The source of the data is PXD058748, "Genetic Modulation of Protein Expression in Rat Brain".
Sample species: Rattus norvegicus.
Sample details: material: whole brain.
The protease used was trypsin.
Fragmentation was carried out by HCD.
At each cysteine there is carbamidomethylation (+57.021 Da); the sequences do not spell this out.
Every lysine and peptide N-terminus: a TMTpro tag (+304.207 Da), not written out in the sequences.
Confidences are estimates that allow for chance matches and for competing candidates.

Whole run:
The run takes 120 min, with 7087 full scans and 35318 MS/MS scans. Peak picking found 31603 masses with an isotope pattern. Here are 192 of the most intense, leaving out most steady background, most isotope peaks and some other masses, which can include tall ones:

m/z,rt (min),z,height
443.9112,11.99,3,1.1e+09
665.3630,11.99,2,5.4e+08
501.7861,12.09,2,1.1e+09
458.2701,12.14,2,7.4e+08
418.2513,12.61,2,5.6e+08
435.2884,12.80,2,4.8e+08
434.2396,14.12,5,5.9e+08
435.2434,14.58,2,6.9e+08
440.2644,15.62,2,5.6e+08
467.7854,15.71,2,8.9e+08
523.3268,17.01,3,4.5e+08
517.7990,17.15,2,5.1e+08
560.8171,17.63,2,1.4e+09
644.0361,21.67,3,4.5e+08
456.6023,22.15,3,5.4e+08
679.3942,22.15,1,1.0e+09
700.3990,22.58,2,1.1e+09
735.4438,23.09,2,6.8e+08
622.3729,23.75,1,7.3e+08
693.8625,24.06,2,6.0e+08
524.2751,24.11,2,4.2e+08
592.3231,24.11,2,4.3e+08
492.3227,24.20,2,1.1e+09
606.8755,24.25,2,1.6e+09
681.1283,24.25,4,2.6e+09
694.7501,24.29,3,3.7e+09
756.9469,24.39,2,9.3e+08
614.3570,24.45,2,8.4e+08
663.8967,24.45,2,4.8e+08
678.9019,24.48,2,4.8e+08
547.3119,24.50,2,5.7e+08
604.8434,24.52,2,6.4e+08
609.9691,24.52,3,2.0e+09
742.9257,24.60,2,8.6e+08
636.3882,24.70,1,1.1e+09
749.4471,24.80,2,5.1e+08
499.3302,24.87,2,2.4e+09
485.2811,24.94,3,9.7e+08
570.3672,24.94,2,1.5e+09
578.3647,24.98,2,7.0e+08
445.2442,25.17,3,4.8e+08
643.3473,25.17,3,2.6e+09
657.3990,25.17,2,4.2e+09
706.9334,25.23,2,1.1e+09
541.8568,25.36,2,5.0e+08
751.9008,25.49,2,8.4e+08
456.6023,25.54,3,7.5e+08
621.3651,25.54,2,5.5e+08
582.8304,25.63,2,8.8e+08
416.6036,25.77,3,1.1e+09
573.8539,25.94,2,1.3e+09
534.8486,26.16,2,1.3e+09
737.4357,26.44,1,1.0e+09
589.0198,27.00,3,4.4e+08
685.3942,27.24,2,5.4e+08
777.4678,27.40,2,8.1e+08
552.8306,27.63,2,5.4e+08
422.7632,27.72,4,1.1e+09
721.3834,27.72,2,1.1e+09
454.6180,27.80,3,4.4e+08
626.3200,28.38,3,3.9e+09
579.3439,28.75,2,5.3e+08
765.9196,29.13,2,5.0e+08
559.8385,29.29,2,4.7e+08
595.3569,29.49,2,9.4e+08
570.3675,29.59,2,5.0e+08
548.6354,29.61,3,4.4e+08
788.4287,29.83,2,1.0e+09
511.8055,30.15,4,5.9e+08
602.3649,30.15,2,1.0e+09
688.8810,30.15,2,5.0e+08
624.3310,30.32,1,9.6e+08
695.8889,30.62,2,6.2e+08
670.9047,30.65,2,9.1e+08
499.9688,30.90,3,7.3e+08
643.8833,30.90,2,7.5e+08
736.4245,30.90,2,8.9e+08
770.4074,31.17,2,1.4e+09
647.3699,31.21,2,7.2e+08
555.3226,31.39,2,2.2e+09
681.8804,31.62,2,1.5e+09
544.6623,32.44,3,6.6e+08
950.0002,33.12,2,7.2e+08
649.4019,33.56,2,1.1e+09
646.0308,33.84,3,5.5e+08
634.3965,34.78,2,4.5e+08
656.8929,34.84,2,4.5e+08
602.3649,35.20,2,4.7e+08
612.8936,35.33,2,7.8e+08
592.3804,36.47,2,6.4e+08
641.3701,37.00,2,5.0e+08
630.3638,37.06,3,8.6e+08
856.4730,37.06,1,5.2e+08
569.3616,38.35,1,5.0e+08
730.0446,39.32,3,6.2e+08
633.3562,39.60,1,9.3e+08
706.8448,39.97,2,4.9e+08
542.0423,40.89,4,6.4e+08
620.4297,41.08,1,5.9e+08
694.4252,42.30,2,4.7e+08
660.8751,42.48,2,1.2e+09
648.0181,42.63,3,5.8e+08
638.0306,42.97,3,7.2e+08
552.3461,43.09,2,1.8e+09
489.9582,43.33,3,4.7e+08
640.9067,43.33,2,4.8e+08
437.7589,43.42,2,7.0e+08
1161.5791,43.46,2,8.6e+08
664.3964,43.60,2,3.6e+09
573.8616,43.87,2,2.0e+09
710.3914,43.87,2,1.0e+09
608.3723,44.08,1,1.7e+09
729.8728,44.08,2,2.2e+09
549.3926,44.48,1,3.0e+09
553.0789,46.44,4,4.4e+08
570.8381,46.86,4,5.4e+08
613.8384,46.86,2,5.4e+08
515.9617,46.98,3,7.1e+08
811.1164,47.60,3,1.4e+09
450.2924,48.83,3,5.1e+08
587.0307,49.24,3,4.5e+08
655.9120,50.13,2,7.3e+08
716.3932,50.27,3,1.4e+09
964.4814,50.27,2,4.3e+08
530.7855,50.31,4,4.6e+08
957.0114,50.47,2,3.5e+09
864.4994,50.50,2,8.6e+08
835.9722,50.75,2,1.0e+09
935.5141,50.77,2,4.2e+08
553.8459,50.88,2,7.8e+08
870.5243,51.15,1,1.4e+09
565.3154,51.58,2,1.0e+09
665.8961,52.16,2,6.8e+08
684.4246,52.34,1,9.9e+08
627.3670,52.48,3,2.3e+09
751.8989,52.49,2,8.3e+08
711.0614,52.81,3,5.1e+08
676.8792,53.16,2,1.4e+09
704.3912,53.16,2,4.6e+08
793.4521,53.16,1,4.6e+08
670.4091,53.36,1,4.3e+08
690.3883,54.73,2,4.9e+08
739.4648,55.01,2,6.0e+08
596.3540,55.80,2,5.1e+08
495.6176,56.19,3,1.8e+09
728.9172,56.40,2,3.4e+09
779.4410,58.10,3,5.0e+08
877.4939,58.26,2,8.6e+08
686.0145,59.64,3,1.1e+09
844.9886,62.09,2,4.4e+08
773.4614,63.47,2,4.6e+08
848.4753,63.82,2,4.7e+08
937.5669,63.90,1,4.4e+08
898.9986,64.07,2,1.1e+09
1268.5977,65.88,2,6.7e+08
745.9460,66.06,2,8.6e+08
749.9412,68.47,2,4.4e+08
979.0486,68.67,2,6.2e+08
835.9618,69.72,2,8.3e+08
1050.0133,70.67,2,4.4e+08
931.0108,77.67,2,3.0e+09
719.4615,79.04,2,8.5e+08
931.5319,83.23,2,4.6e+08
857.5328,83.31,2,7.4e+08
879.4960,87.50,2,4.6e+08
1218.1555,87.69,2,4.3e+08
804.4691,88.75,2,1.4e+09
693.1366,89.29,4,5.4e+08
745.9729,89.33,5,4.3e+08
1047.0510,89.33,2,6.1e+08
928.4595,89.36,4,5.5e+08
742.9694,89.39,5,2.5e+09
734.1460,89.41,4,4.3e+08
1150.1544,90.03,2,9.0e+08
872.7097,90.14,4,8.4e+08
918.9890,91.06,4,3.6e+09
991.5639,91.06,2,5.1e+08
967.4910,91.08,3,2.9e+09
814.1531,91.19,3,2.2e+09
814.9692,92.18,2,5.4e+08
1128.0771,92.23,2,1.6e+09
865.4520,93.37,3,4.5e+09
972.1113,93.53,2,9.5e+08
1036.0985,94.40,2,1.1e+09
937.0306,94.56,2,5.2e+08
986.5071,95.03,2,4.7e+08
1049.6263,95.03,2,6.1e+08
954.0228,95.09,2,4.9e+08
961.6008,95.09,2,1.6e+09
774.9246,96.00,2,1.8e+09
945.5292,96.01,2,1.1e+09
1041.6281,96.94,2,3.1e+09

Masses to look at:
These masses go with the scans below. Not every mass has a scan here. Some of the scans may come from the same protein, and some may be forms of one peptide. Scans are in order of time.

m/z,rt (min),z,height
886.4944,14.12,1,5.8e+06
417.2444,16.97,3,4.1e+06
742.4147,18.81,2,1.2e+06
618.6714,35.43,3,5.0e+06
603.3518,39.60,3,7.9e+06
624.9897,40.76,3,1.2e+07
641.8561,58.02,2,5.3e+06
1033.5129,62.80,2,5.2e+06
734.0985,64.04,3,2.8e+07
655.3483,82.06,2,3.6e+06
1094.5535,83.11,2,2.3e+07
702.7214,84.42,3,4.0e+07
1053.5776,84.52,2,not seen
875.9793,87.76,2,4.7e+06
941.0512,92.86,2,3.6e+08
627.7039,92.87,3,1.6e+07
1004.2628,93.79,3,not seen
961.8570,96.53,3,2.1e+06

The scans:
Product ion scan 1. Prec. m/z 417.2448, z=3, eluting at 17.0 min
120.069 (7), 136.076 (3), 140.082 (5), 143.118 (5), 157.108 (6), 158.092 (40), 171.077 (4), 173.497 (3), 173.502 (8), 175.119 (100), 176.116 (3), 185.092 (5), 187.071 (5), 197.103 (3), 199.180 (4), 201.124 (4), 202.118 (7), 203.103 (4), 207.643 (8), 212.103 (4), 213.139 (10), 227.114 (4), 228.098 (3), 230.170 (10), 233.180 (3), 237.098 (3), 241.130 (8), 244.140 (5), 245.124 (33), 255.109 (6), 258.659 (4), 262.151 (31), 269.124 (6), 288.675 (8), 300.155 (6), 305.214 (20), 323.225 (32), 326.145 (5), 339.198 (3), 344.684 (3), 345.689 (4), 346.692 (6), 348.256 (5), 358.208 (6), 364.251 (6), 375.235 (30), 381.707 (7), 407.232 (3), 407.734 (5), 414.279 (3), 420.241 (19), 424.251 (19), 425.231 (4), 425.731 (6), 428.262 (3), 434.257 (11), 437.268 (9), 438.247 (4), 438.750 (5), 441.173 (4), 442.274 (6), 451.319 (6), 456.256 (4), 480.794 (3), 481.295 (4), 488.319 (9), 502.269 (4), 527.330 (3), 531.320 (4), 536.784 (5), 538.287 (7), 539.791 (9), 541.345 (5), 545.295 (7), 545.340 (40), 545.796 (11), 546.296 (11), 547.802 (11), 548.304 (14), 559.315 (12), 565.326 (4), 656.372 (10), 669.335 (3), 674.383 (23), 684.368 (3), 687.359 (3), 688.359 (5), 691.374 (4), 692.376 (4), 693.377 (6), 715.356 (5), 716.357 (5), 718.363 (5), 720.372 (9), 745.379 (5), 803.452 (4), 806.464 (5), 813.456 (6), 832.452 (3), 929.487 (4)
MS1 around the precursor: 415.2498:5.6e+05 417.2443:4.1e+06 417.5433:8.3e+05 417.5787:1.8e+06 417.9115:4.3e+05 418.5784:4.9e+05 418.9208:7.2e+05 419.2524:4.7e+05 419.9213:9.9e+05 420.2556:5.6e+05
First choice: DREGLISR 0.98
Peak annotations:
157.108	y1-H2O
158.092	y1-NH3
175.119	y1
187.071	internal EG
201.124	internal IS
244.140	y2-H2O
245.124	y2-NH3
262.151	y2
288.675	b2^2+
300.155	internal EGL
305.214	whole tag
344.684	b3-NH3^2+
358.208	y3-NH3
375.235	y3
381.707	b4^2+
407.232	y7-NH3^2+
420.241	b1
438.247	b5^2+
456.256	internal REGL
488.319	y4
527.330	y5-H2O
545.340	y5
559.315	b2-NH3
656.372	y6-H2O
674.383	y6
688.359	b3-NH3
745.379	b4-NH3
813.456	y7-NH3

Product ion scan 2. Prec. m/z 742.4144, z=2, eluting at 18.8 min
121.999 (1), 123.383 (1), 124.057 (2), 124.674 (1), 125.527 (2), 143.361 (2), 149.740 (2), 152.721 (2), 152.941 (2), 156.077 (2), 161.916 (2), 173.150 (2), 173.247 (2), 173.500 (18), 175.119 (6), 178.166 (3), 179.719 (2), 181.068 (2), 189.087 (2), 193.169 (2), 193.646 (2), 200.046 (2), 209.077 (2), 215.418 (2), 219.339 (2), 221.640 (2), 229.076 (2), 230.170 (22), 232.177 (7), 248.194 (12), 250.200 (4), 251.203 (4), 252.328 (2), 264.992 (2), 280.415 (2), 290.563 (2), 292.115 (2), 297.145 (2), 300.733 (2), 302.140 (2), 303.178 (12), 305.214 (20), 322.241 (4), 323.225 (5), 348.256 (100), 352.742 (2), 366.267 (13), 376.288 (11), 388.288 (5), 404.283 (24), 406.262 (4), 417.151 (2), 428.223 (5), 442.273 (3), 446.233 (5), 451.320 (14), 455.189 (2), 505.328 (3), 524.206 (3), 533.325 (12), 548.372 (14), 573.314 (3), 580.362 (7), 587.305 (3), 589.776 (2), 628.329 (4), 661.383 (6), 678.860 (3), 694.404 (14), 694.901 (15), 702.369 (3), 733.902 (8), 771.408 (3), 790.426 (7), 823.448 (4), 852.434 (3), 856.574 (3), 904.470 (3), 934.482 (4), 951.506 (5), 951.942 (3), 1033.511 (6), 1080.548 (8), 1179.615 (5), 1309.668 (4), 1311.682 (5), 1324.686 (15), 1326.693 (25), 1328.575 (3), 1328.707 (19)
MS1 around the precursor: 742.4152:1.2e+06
First choice: VEQENEK 0.99
Peak annotations:
305.214	whole tag
376.288	a1
404.283	b1
451.320	y1
505.328	a2
533.325	b2
580.362	y2
661.383	b3
694.404	y3
733.902	precursor-NH3^2+
790.426	b4
823.448	y4
904.470	b5
934.482	y5-NH3
951.506	y5
1033.511	b6
1080.548	y6

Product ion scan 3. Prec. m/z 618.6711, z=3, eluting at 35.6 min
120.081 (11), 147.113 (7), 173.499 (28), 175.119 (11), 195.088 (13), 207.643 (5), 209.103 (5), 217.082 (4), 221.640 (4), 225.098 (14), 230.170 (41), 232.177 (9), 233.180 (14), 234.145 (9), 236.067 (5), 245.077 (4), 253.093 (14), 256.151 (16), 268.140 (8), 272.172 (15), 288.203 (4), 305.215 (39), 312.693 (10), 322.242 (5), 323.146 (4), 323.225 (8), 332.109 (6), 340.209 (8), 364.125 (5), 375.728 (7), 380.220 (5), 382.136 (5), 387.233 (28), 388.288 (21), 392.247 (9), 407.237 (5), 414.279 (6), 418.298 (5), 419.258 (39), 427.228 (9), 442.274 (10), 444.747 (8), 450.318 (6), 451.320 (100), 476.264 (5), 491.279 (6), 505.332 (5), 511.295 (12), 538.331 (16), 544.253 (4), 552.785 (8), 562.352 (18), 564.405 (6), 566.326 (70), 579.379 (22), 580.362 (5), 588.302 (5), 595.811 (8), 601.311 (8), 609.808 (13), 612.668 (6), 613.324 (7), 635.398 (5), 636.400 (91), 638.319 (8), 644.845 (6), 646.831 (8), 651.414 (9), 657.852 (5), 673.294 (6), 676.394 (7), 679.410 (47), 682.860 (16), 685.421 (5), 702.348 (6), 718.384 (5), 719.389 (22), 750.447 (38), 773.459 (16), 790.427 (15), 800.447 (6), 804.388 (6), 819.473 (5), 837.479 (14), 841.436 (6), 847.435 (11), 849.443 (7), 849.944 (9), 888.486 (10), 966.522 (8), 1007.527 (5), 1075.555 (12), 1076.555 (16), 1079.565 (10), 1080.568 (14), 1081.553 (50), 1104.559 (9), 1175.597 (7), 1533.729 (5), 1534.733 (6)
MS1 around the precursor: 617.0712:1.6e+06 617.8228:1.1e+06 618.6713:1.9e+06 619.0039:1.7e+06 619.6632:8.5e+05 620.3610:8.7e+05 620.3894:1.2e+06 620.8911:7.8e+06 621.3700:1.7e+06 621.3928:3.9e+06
First choice: NFLASEDHGQK 0.99
Peak annotations:
120.081	Imm-F
195.088	internal HG
217.082	internal SE
225.098	internal DH-CO
245.077	internal ED
253.093	internal DH
305.215	whole tag
323.146	internal HGQ
332.109	internal SED
364.125	internal EDH-H2O
382.136	internal EDH
387.233	y4^2+
419.258	b1
444.747	y5^2+
451.320	y1
538.331	a2
552.785	y7^2+
562.352	y2-NH3
566.326	b2
579.379	y2
588.302	y8^2+
609.808	b8^2+
612.668	precursor-H2O^3+
636.400	y3
638.319	b9^2+
644.845	y9^2+
651.414	a3
679.410	b3
702.348	b10^2+
718.384	y10^2+
750.447	b4
773.459	y4
819.473	b5-H2O
837.479	b5
888.486	y5
966.522	b6
1081.553	b7
1104.559	y7
1175.597	y8

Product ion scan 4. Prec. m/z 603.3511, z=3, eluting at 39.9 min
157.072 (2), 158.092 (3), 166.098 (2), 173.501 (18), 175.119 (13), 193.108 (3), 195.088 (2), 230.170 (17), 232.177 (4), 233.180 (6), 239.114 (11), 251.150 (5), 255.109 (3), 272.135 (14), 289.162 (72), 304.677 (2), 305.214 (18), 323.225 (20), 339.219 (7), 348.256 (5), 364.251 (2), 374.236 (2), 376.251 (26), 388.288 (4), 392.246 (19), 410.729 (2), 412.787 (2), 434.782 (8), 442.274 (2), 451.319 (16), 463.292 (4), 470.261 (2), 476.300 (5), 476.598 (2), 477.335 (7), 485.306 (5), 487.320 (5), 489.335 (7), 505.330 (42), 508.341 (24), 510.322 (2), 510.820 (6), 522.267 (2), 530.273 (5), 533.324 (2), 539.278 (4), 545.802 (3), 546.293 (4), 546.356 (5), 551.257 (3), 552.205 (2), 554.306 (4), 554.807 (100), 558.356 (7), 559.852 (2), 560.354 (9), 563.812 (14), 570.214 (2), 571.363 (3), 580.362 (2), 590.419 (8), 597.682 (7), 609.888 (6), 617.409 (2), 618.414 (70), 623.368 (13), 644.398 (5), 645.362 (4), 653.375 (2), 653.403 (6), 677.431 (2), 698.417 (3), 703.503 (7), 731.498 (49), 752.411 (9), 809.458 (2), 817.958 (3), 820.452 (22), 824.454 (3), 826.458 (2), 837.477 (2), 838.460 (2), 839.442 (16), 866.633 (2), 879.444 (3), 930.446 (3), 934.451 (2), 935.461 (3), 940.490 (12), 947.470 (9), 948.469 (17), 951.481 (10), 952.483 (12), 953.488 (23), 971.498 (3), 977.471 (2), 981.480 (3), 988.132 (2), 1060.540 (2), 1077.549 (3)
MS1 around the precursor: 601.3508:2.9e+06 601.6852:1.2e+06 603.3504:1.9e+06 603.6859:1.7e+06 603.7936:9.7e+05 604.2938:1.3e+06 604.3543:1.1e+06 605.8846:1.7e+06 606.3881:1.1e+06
First choice: SIIIHTSEDGK 0.99
Peak annotations:
305.214	whole tag
364.251	a1
392.246	b1
434.782	b5^2+
451.319	y1
476.300	b6-H2O^2+
477.335	a2
485.306	b6^2+
487.320	b2-H2O
505.330	b2
508.341	y2
530.273	y7-H2O^2+
539.278	y7^2+
590.419	a3
597.682	precursor-NH3^3+
618.414	b3
623.368	y3
703.503	a4
731.498	b4
752.411	y4
839.442	y5
940.490	y6
1077.549	y7

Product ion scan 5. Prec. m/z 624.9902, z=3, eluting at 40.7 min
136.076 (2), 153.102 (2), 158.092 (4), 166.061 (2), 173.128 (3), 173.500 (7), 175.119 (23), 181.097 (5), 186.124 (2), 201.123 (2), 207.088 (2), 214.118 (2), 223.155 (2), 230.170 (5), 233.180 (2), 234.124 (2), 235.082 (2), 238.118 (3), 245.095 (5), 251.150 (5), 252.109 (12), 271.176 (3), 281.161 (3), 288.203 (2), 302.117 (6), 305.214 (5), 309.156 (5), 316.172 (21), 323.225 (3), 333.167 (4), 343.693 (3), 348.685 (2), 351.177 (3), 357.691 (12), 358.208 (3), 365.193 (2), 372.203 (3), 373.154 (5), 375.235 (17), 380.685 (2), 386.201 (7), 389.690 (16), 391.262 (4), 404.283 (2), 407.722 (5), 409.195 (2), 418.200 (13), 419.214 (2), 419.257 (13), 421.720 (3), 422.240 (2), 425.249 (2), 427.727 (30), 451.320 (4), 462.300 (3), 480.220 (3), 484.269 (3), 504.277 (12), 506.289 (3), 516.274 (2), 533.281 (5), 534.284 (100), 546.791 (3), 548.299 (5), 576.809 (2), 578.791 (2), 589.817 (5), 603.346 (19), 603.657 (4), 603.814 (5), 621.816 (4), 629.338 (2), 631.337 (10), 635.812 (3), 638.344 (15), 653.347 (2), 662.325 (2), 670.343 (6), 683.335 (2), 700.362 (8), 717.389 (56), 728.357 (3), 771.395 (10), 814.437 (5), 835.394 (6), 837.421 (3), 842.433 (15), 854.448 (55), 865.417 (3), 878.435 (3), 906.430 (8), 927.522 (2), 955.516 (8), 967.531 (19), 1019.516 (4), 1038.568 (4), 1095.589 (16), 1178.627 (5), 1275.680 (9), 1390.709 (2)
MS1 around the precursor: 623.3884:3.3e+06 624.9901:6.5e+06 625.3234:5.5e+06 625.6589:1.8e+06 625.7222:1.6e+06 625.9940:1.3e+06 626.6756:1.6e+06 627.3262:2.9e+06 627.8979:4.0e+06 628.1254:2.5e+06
First choice: NDPM[Oxidation]GAIHNVESLR 0.99
Peak annotations:
158.092	y1-NH3
173.128	internal SL-CO
175.119	y1
186.124	internal NV-CO
201.123	internal SL
214.118	internal NV
223.155	internal IH-CO
245.095	internal PM[Oxidation]
251.150	internal IH
252.109	internal HN
271.176	y2-NH3
288.203	y2
302.117	internal PM[Oxidation]G
305.214	whole tag
351.177	internal HNV
358.208	y3-NH3
365.193	internal IHN
373.154	internal PM[Oxidation]GA
375.235	y3
391.262	a1
419.214	y7-NH3^2+
419.257	b1
427.727	y7^2+
480.220	internal HNVE
484.269	y8^2+
504.277	y4
506.289	a2
516.274	b2-H2O
534.284	b2
548.299	y10^2+
578.791	b8^2+
589.817	y11-CH4SO^2+
603.346	y5
603.657	precursor-CH4SO^3+
621.816	y11^2+
631.337	b3
635.812	b9^2+
638.344	y12-CH4SO^2+
670.343	y12^2+
700.362	y6-NH3
717.389	y6
771.395	b5-CH4SO
835.394	b5
837.421	y7-NH3
842.433	b6-CH4SO
854.448	y7
878.435	a6
906.430	b6
955.516	b7-CH4SO
967.531	y8
1019.516	b7
1038.568	y9
1095.589	y10
1178.627	y11-CH4SO
1275.680	y12-CH4SO
1390.709	y13-CH4SO

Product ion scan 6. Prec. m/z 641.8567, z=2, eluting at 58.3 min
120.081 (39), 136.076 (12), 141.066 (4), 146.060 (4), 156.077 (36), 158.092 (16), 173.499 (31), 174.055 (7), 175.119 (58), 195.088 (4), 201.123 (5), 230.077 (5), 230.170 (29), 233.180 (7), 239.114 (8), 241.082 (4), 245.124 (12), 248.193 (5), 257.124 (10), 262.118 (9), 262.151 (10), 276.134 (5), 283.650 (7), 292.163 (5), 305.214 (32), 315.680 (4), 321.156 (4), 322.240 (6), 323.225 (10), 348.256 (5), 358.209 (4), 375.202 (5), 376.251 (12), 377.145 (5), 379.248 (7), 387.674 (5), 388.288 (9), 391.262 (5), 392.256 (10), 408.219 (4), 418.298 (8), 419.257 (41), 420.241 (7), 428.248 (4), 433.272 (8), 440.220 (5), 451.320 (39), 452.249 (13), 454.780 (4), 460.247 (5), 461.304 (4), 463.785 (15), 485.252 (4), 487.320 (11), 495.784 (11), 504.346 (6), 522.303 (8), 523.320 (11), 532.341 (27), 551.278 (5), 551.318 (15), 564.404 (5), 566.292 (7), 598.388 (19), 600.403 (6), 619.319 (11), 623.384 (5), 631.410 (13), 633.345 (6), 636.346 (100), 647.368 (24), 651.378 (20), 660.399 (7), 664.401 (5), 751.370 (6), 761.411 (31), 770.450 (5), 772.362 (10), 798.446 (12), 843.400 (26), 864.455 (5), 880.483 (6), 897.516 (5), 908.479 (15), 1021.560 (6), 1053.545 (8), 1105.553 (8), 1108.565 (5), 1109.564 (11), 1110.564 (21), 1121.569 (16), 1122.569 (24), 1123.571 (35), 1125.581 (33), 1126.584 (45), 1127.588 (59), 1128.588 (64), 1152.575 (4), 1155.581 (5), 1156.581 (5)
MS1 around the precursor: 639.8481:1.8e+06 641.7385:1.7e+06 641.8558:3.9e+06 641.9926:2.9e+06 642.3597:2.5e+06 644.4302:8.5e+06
First choice: NIDNFLSR 0.99
Peak annotations:
120.081	Imm-F
158.092	y1-NH3
175.119	y1
245.124	y2-NH3
262.151	y2
305.214	whole tag
358.209	y3-NH3
375.202	internal NFL
377.145	internal DNF
391.262	a1
419.257	b1
504.346	a2
522.303	y4
532.341	b2
619.319	y5-NH3
633.345	precursor-NH3^2+
636.346	y5
647.368	b3
751.370	y6
761.411	b4
864.455	y7
880.483	a5
908.479	b5
1021.560	b6

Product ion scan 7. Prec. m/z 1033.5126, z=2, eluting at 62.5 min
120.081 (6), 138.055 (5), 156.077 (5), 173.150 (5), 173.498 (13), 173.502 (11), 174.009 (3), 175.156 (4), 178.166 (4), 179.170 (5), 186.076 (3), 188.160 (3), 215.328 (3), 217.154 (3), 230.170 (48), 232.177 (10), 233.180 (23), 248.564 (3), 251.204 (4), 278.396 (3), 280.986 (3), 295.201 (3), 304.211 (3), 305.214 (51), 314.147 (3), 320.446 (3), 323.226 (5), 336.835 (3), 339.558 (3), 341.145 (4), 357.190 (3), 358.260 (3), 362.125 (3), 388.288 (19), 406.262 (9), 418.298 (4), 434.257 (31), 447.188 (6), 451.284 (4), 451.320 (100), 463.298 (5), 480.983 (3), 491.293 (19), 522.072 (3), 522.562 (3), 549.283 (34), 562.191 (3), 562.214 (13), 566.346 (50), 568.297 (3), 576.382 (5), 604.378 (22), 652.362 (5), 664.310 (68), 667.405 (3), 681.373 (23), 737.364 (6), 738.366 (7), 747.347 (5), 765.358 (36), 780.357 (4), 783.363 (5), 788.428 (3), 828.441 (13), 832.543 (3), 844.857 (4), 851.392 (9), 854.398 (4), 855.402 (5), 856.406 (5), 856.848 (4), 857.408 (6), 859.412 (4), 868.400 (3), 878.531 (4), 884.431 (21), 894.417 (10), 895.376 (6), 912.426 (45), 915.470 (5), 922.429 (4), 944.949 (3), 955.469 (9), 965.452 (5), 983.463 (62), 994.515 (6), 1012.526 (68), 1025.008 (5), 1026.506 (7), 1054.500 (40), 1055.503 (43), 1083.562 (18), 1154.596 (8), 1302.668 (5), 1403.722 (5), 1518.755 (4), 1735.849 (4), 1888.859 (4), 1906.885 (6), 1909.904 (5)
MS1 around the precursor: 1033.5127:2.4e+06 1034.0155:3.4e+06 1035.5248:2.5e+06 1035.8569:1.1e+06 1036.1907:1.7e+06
First choice: EDDTFAAPSFDDK 0.99
Peak annotations:
120.081	Imm-F
305.214	whole tag
406.262	a1
434.257	b1
447.188	internal PSFD
451.320	y1
549.283	b2
562.214	internal PSFDD
566.346	y2
664.310	b3
681.373	y3
737.364	a4
747.347	b4-H2O
765.358	b4
828.441	y4
884.431	a5
894.417	b5-H2O
912.426	b5
915.470	y5
955.469	a6
965.452	b6-H2O
983.463	b6
994.515	y6-H2O
1012.526	y6
1025.008	precursor-NH3^2+
1026.506	a7
1054.500	b7
1055.503	b7 M+1
1083.562	y7
1154.596	y8

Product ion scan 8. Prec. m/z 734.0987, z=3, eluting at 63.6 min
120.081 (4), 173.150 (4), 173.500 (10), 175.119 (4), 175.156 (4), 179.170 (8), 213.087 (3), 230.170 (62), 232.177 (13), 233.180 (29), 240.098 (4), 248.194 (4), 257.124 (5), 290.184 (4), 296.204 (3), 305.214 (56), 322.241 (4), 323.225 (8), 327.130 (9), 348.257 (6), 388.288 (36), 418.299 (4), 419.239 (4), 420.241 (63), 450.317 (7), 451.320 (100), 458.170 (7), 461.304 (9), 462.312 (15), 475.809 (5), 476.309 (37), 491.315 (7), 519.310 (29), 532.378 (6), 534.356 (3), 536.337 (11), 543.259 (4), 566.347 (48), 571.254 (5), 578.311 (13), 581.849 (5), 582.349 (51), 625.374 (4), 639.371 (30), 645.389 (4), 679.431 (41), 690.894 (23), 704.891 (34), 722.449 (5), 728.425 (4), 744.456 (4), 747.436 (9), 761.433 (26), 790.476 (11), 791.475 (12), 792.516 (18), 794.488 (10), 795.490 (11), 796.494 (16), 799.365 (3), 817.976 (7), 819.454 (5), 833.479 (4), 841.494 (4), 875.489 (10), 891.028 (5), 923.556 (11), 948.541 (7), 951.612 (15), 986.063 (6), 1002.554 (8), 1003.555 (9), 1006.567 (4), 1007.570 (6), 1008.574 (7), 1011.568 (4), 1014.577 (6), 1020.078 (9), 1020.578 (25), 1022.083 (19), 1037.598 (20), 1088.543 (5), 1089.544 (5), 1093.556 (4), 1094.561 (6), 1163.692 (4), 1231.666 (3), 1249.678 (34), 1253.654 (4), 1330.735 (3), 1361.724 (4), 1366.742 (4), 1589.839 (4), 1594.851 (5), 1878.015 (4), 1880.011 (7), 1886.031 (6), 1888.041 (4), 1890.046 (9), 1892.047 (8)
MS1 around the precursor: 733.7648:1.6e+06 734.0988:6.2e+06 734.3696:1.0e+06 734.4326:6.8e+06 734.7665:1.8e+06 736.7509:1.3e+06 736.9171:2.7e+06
First choice: DVKPDNMLLDK 0.99
Peak annotations:
213.087	internal PD
305.214	whole tag
327.130	internal PDN
420.241	b1
451.320	y1
458.170	internal PDNM
476.309	b3^2+
491.315	a2
519.310	b2
532.378	internal VK
566.347	y2
571.254	internal PDNML
582.349	b5^2+
639.371	b6^2+
645.389	internal KPD
679.431	y3
704.891	b7^2+
728.425	precursor-NH3^3+
744.456	internal VKPD
761.433	b8^2+
792.516	y4
817.976	b9^2+
841.494	y9^2+
875.489	b10^2+
891.028	y10^2+
923.556	y5
951.612	b3
1020.578	y6-NH3
1037.598	y6
1163.692	b5
1231.666	y8-H2O
1249.678	y8

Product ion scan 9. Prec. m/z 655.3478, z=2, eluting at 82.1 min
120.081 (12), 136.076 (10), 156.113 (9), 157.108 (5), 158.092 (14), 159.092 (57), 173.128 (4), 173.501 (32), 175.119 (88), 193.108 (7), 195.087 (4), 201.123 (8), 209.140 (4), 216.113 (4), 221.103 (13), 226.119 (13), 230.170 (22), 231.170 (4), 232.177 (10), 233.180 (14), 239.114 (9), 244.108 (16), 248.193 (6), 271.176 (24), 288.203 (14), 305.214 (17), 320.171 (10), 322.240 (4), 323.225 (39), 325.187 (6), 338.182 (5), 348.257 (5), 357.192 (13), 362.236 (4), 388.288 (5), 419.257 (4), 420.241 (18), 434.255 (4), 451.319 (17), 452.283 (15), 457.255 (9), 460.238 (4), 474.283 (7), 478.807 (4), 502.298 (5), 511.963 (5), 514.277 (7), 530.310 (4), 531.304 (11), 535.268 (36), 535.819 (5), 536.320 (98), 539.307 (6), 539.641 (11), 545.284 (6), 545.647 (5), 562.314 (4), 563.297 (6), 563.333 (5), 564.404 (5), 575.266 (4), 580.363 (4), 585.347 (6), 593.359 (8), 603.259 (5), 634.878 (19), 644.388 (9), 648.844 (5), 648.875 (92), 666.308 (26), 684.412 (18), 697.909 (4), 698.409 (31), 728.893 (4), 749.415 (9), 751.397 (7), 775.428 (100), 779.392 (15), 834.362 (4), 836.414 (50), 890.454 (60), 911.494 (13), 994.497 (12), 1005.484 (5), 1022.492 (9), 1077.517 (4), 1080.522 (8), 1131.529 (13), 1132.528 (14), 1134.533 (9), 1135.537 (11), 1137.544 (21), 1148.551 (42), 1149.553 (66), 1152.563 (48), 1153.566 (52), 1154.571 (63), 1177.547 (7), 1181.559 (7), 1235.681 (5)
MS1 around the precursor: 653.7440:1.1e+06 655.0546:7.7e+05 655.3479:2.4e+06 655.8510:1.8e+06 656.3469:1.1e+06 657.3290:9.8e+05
First choice: DDMLGWIR 0.99
Peak annotations:
157.108	y1-H2O
158.092	y1-NH3
159.092	Imm-W
175.119	y1
271.176	y2-NH3
288.203	y2
305.214	whole tag
357.192	internal LGW
420.241	b1
457.255	y3-NH3
474.283	y3
514.277	y4-NH3
531.304	y4
535.268	b2
644.388	y5
666.308	b3
751.397	a4
775.428	y6
779.392	b4
836.414	b5
890.454	y7
994.497	a6
1022.492	b6

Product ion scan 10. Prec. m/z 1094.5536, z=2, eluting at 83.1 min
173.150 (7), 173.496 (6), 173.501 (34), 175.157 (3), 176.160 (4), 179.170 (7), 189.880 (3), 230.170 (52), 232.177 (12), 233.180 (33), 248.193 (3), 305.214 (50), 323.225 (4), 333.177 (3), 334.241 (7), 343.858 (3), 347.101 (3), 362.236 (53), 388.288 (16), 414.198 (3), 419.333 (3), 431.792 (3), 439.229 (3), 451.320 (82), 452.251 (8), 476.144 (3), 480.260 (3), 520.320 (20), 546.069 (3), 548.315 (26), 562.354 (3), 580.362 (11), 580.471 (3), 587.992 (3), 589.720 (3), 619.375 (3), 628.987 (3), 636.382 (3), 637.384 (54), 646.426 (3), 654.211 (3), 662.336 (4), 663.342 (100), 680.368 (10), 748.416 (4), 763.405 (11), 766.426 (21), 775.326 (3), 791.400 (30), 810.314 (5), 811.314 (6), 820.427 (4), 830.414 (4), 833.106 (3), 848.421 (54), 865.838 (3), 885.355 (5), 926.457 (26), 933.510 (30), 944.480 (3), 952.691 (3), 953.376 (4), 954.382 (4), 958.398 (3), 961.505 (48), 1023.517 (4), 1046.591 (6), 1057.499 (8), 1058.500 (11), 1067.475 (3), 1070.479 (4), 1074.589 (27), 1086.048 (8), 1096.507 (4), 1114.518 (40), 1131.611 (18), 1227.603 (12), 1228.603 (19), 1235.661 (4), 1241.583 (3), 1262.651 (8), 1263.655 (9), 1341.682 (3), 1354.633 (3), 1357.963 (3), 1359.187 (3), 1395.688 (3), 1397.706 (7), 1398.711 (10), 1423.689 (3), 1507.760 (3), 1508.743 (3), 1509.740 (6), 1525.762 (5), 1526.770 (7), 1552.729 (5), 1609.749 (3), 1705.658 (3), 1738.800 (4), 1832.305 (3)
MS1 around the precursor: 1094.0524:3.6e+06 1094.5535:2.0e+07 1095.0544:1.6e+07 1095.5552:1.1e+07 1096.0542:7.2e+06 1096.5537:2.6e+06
First choice: GWDQGLLGMCEGEK 0.99
Peak annotations:
305.214	whole tag
334.241	a1
347.101	internal CEG
362.236	b1
414.198	internal DQGL
451.320	y1
476.144	internal CEGE
520.320	a2
548.315	b2
562.354	y2-H2O
580.362	y2
619.375	y3-H2O
637.384	y3
662.336	y9-NH3^2+
663.342	b3
748.416	y4-H2O
763.405	a4
766.426	y4
791.400	b4
820.427	a5
830.414	b5-H2O
848.421	b5
926.457	y5
933.510	a6
944.480	b6-NH3
961.505	b6
1046.591	a7
1057.499	y6
1074.589	b7
1086.048	precursor-NH3^2+
1096.507	y7-H2O
1114.518	y7
1131.611	b8
1227.603	y8
1262.651	b9
1263.655	b9 M+1
1397.706	y10
1398.711	y10 M+1
1507.760	y11-H2O
1508.743	y11-NH3
1509.740	y11-NH3 M+1
1525.762	y11
1526.770	y11 M+1

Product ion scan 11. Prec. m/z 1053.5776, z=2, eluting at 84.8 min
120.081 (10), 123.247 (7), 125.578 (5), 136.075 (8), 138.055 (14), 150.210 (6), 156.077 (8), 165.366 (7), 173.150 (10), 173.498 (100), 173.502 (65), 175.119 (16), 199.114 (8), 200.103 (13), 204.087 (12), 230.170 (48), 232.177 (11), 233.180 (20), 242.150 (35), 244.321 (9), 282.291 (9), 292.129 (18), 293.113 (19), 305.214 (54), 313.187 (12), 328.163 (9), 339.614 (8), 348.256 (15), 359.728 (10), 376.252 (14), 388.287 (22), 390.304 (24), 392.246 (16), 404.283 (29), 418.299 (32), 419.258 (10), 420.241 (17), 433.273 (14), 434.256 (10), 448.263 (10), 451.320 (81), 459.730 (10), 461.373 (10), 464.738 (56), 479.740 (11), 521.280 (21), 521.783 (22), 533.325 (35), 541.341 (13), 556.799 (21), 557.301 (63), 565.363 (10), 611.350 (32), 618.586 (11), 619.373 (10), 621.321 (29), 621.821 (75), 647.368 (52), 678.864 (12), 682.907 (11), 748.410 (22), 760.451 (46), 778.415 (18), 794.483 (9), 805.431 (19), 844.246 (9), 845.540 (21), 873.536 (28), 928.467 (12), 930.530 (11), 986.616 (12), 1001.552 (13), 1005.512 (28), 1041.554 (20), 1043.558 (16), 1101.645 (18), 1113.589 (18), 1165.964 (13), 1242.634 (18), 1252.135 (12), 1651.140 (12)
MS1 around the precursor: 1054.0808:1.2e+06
First choice: LDNILLDAEGHCK 0.99
Peak annotations:
305.214	whole tag
390.304	a1
418.299	b1
451.320	y1
533.325	b2
611.350	y2
619.373	a3
647.368	b3
748.410	y3
760.451	b4
778.415	y11-H2O^2+
805.431	y4
845.540	a5
873.536	b5
986.616	b6
1005.512	y6
1101.645	b7

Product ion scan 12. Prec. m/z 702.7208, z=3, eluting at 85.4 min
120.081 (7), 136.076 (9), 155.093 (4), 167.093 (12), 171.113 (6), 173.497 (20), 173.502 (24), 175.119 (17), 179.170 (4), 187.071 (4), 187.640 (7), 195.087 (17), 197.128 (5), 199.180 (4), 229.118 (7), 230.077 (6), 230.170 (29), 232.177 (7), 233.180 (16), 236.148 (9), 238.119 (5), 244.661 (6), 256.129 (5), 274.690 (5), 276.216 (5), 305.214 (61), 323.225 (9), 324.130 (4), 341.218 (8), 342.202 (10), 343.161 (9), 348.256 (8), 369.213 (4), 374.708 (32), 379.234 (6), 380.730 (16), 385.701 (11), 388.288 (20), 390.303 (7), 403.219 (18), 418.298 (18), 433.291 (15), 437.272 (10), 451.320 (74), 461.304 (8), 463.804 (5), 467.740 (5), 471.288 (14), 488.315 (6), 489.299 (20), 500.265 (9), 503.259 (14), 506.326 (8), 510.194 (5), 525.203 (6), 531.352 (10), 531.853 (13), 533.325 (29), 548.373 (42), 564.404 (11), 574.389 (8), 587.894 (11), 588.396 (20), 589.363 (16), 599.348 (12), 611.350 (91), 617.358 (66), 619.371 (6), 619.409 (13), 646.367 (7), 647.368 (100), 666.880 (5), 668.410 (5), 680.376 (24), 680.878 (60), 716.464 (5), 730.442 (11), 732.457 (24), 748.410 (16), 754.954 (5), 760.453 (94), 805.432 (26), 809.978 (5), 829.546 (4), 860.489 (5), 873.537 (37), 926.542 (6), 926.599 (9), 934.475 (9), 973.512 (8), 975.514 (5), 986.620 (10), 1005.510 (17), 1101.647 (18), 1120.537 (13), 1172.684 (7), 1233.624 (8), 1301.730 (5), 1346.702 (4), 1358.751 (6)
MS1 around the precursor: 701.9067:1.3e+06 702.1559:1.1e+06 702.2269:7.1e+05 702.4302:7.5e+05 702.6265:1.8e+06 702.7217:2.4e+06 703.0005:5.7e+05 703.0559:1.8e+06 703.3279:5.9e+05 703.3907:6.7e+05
Same neutral mass as scan 11, in a different charge state. Shared peaks include scan 11's b5, b6, b7, y1, y2, y3, y4 and y6.
First choice: LDNILLDAEGHCK 0.99
Peak annotations:
167.093	internal GH-CO
187.071	internal DA
195.087	internal GH
229.118	internal LD
230.077	internal DN
305.214	whole tag
324.130	internal EGH
341.218	internal NIL
342.202	internal LLD
343.161	internal DNI
374.708	y3^2+
390.303	a1
403.219	y4^2+
418.298	b1
451.320	y1
467.740	y5^2+
503.259	y6^2+
533.325	b2
611.350	y2
619.371	a3
647.368	b3
732.457	a4
748.410	y3
760.453	b4
805.432	y4
873.537	b5
934.475	y5
986.620	b6
1005.510	y6
1101.647	b7
1120.537	y7
1172.684	b8
1233.624	y8
1301.730	b9
1346.702	y9
1358.751	b10

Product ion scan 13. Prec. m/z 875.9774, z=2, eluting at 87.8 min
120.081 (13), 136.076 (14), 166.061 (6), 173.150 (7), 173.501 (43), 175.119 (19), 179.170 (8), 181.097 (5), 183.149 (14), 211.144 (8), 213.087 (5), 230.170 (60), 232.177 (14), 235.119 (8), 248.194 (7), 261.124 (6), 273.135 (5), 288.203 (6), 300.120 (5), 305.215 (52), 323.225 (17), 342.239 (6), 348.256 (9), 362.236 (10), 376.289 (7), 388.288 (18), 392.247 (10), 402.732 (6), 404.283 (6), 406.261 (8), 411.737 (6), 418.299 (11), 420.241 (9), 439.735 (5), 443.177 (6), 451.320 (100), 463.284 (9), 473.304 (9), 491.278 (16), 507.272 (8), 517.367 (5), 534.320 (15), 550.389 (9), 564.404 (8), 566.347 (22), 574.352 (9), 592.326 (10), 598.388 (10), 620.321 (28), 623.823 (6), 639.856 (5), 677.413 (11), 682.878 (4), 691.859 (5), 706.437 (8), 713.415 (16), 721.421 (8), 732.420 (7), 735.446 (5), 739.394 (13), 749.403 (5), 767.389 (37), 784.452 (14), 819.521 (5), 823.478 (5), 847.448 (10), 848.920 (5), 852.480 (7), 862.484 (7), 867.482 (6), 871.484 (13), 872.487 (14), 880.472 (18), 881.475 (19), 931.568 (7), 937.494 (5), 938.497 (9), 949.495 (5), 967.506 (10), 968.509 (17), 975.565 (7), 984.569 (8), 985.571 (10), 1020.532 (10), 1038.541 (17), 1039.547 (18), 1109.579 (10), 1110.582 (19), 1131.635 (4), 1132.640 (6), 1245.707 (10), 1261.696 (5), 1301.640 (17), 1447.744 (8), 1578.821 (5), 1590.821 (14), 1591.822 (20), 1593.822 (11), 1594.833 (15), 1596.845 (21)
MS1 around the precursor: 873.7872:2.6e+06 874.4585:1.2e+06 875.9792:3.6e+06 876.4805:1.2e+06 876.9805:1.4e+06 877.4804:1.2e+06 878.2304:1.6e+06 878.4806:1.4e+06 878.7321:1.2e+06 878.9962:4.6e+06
First choice: GEEFLSAFDK 0.99
Peak annotations:
120.081	Imm-F
305.215	whole tag
362.236	b1
451.320	y1
463.284	a2
491.278	b2
566.347	y2
592.326	a3
620.321	b3
713.415	y3
739.394	a4
767.389	b4
784.452	y4
852.480	a5
871.484	y5
872.487	y5 M+1
880.472	b5
881.475	b5 M+1
949.495	b6-H2O
967.506	b6
984.569	y6
985.571	y6 M+1
1020.532	b7-H2O
1038.541	b7
1039.547	b7 M+1
1131.635	y7

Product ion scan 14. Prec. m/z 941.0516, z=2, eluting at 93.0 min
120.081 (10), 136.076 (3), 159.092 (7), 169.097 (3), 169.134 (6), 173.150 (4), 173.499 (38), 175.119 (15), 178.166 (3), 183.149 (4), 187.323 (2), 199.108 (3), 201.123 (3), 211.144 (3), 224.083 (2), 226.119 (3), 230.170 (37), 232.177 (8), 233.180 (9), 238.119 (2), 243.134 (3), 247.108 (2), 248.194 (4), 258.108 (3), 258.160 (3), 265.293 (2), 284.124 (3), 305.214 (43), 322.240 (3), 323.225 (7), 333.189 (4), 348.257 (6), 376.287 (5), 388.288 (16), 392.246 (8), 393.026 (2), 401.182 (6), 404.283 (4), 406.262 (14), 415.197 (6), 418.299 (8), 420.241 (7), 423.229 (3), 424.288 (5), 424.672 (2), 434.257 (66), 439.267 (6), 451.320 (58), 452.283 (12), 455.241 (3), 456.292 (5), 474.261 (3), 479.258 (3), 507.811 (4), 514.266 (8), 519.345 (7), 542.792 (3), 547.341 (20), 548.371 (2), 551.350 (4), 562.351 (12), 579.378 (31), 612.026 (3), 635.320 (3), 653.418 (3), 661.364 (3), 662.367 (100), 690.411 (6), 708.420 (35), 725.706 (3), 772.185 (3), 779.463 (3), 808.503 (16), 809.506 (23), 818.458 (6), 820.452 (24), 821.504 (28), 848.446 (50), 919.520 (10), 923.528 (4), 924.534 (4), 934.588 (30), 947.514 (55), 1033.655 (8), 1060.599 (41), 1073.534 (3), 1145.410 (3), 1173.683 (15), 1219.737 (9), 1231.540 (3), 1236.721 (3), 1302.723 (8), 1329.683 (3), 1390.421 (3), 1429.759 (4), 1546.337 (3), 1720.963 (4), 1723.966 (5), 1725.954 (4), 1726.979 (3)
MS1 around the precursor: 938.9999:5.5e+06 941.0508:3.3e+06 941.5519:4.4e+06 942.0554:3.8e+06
First choice: EIDWVLLEQK 0.99
Peak annotations:
159.092	Imm-W
243.134	internal LE
258.108	internal EQ
305.214	whole tag
401.182	internal DWV
406.262	a1
415.197	internal IDW
434.257	b1
451.320	y1
514.266	internal IDWV
519.345	a2
547.341	b2
562.351	y2-NH3
579.378	y2
662.367	b3
690.411	y3-H2O
708.420	y3
820.452	a4
821.504	y4
848.446	b4
919.520	a5
934.588	y5
947.514	b5
1033.655	y6
1060.599	b6
1173.683	b7
1219.737	y7
1302.723	b8

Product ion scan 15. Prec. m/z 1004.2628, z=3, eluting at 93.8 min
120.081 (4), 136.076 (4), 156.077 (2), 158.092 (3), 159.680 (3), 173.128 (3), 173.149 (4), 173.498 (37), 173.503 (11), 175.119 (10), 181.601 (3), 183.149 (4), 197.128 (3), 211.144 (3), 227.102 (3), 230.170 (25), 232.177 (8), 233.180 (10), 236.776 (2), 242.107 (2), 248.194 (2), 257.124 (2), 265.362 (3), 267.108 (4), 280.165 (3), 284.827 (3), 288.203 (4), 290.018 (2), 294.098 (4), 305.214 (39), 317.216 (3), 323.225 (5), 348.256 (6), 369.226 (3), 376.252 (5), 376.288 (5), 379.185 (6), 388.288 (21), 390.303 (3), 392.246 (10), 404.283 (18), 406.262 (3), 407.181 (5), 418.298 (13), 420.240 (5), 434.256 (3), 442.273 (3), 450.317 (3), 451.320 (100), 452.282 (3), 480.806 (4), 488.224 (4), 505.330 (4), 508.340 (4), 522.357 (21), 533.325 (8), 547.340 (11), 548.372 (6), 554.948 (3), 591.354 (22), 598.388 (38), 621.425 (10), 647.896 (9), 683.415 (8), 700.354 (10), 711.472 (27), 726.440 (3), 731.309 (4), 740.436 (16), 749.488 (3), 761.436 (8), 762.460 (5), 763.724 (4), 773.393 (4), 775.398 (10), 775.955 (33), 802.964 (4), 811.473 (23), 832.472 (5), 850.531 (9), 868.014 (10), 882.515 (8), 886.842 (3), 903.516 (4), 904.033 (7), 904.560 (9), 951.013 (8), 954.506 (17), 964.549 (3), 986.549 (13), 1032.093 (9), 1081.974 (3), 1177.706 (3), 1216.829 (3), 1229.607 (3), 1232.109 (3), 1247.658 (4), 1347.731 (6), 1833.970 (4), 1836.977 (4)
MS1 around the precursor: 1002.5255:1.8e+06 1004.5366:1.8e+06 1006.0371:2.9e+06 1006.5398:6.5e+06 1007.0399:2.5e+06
First choice: SKLEDIANAALAANAVTQVAK 0.99
Peak annotations:
257.124	internal ANA
305.214	whole tag
392.246	b1
451.320	y1
505.330	y2-NH3
522.357	y2
591.354	b5^2+
621.425	y3
647.896	b6^2+
683.415	b7^2+
740.436	b8^2+
749.488	y4
775.955	b9^2+
802.964	b10-NH3^2+
811.473	b10^2+
850.531	y5
868.014	b11^2+
964.549	y17-NH3^2+

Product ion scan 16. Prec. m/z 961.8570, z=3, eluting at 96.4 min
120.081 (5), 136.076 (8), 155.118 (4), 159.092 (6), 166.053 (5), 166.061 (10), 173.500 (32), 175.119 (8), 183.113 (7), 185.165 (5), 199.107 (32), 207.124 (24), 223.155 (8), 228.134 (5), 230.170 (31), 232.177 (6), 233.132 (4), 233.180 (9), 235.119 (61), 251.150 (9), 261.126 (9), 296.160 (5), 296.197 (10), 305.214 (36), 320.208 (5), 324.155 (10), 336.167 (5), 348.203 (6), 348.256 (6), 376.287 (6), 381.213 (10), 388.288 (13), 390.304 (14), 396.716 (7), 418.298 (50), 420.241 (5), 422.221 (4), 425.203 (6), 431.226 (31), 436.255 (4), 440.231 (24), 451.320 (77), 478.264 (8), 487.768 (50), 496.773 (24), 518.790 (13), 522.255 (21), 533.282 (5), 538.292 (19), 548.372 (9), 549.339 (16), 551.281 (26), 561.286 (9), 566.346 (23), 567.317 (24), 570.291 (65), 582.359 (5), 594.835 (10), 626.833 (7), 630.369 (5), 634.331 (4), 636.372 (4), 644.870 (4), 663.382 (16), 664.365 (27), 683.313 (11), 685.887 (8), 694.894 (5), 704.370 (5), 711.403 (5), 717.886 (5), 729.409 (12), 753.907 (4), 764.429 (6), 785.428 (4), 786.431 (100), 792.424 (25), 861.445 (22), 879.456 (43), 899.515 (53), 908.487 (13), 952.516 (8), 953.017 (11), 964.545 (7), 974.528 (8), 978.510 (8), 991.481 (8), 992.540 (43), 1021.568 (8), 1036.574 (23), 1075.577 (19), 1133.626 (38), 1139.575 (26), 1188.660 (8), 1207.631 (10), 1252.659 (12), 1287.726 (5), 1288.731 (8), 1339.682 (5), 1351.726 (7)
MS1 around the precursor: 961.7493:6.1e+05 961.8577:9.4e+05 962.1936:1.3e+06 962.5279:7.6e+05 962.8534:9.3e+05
First choice: LMNESLM[Oxidation]LVTALNPHIGYDK 0.99
Peak annotations:
136.076	Imm-Y
207.124	internal PH-CO
223.155	internal HI-CO
228.134	internal LN
233.132	internal LM[Oxidation]-CO
235.119	internal PH
251.150	internal HI
261.126	internal LM[Oxidation]
305.214	whole tag
348.203	internal PHI
390.304	a1
418.298	b1
451.320	y1
518.790	y6^2+
549.339	b2
566.346	y2
567.317	y7^2+
663.382	b3
683.313	internal PHIGYD
711.403	y3-H2O
729.409	y3
764.429	a4
786.431	y4
792.424	b4
861.445	b5-H2O
879.456	b5
899.515	y5
964.545	a6
974.528	b6-H2O
992.540	b6
1036.574	y6
1075.577	b7-CH4SO
1133.626	y7
1139.575	b7
1188.660	b8-CH4SO
1252.659	b8
1287.726	b9-CH4SO
1288.731	b9-CH4SO M+1
1351.726	b9

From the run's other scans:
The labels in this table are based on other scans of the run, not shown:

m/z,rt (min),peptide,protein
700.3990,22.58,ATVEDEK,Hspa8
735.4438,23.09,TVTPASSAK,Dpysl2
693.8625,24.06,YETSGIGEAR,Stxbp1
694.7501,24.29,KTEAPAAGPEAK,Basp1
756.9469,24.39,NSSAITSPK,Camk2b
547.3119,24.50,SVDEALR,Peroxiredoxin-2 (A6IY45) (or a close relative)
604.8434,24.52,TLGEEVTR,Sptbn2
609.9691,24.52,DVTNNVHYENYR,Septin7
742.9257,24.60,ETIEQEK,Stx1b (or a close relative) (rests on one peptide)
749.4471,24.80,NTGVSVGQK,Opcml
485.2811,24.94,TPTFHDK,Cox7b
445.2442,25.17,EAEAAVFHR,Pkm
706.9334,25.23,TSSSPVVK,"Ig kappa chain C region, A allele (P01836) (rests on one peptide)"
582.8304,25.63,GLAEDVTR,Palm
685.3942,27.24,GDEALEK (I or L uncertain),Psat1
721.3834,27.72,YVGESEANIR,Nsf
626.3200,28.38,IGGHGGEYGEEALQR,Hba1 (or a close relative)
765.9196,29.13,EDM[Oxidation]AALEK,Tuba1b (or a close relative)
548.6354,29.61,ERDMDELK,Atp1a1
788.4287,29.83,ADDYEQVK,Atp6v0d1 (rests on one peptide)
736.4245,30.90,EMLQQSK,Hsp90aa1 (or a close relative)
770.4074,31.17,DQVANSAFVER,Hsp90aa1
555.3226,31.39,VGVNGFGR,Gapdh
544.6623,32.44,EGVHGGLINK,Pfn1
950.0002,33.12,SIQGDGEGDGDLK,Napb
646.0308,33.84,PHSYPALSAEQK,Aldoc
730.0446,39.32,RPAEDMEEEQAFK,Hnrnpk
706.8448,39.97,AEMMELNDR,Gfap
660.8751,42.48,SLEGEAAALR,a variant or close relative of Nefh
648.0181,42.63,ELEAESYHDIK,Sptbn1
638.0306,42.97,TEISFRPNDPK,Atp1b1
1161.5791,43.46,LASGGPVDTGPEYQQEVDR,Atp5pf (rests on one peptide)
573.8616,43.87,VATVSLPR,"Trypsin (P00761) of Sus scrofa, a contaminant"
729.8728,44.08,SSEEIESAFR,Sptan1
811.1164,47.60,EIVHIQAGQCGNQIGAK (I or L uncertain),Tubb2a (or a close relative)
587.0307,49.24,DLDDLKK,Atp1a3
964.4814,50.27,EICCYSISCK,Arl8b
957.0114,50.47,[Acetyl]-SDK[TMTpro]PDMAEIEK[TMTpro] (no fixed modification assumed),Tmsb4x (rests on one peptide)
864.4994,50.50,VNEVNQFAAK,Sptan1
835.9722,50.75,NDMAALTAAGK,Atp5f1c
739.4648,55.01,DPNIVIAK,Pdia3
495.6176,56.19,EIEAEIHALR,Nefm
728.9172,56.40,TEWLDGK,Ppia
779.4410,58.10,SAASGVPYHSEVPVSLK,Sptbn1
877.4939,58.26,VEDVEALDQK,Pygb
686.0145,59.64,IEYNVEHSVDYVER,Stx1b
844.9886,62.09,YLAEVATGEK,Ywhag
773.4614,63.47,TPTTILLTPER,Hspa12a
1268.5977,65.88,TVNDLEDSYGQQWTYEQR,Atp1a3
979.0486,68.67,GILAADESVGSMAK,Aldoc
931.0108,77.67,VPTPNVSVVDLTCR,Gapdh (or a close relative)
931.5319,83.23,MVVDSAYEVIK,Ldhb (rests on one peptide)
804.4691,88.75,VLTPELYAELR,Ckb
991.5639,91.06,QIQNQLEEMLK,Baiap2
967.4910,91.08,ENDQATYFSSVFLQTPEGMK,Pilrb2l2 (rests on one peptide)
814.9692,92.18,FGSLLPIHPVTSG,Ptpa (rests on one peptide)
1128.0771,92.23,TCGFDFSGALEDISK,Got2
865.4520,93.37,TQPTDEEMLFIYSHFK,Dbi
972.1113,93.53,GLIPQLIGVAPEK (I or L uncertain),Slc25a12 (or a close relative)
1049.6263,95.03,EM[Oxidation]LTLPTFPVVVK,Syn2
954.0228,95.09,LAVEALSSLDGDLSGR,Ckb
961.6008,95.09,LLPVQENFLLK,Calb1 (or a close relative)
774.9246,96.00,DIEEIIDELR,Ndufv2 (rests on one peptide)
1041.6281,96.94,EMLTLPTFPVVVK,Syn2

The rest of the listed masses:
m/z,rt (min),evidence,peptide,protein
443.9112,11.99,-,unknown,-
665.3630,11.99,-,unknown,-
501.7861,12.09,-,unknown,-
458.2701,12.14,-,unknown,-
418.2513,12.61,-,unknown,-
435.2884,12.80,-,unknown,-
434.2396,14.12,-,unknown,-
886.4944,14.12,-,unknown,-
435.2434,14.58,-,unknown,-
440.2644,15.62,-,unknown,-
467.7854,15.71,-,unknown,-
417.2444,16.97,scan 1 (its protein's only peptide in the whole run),DREGLISR,Rasgrp1 (rests on one peptide)
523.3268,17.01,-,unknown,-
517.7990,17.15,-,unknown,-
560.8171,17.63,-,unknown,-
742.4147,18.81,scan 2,VEQENEK,Rock1
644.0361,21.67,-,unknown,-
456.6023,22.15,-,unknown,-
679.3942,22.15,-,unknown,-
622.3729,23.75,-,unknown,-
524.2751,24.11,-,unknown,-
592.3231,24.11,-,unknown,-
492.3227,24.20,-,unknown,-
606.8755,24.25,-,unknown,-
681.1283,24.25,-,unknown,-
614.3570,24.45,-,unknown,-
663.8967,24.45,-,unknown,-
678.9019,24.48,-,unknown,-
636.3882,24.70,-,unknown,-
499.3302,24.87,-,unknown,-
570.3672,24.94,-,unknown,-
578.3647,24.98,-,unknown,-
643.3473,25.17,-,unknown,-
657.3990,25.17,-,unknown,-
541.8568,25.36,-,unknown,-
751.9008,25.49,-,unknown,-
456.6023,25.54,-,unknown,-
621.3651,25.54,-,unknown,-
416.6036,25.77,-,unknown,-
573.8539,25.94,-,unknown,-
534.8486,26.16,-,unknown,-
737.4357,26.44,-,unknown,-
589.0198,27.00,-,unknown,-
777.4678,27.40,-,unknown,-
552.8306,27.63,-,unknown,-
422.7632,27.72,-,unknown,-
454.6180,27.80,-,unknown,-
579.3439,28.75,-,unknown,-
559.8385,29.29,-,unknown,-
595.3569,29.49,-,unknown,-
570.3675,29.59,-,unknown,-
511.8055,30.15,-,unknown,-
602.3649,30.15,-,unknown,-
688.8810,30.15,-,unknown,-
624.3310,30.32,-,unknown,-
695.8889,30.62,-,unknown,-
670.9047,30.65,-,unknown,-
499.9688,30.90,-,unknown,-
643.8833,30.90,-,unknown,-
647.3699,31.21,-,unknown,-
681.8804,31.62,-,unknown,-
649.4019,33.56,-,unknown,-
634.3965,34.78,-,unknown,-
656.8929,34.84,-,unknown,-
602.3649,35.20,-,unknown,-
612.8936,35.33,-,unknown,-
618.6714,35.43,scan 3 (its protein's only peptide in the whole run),NFLASEDHGQK,Kbtbd3 (rests on one peptide)
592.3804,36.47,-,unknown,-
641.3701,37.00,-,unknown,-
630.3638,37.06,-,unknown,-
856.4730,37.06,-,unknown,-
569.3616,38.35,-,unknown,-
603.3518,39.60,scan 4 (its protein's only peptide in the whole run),SIIIHTSEDGK,Cnr1 (rests on one peptide)
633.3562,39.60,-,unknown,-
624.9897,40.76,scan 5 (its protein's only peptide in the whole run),NDPM[Oxidation]GAIHNVESLR,Bcs1l (rests on one peptide)
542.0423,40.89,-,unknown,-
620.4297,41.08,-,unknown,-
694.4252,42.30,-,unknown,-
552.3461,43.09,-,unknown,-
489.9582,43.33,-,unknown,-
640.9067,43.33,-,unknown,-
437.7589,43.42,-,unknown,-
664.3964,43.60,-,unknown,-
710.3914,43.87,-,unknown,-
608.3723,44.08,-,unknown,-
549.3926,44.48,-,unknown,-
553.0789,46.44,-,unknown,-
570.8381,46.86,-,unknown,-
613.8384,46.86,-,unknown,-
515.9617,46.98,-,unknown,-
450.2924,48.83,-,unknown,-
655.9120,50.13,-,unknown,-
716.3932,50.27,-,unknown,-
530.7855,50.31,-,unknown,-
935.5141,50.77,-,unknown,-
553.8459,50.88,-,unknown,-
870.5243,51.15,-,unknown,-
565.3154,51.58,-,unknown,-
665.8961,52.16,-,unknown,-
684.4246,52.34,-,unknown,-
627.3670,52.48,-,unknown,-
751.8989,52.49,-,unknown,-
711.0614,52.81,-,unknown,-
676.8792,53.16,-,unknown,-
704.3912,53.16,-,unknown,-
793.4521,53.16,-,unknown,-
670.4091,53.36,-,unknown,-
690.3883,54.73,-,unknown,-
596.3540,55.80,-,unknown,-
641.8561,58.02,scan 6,NIDNFLSR,Rock1
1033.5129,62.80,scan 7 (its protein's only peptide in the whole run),EDDTFAAPSFDDK,Dgkd (rests on one peptide)
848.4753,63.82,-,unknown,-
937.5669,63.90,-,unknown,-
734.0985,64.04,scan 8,DVKPDNMLLDK,Rock1 (or a close relative)
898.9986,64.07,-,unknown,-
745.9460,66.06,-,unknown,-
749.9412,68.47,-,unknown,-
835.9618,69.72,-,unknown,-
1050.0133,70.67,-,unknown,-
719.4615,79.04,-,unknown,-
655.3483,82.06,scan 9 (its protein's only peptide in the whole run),DDMLGWIR,Arhgap23 (rests on one peptide)
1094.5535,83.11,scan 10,GWDQGLLGMCEGEK,Fkbp2
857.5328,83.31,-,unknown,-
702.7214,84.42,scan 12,LDNILLDAEGHCK,a variant or close relative of Prkce
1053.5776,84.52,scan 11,LDNILLDAEGHCK,a variant or close relative of Prkce
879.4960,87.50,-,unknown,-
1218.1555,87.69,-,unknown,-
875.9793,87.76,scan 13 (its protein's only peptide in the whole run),GEEFLSAFDK,Prrc2b (rests on one peptide)
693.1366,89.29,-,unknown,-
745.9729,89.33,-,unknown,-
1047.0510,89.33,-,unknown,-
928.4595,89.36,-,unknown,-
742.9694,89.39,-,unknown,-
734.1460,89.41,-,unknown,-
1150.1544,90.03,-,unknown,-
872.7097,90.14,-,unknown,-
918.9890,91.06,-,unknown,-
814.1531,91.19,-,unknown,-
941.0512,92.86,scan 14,EIDWVLLEQK,Prkce
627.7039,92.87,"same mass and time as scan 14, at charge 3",EIDWVLLEQK,Prkce
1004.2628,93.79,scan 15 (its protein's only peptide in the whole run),SKLEDIANAALAANAVTQVAK,Scfd1 (rests on one peptide)
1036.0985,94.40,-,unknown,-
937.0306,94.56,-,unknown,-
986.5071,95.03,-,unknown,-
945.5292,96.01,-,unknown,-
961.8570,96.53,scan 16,LMNESLM[Oxidation]LVTALNPHIGYDK,Fh

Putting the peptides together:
- Scans 2, 6 and 8: 3 peptides of Rho-associated protein kinase 1 (Rock1, Q63644). These scans cover residues 51-58, 198-208 and 502-508 of its 1369 residues. 1 of the peptides could also come from a close relative.
- Scans 11, 12 and 14: 2 peptides of Protein kinase C epsilon type (Prkce, P09216) or of its close relatives.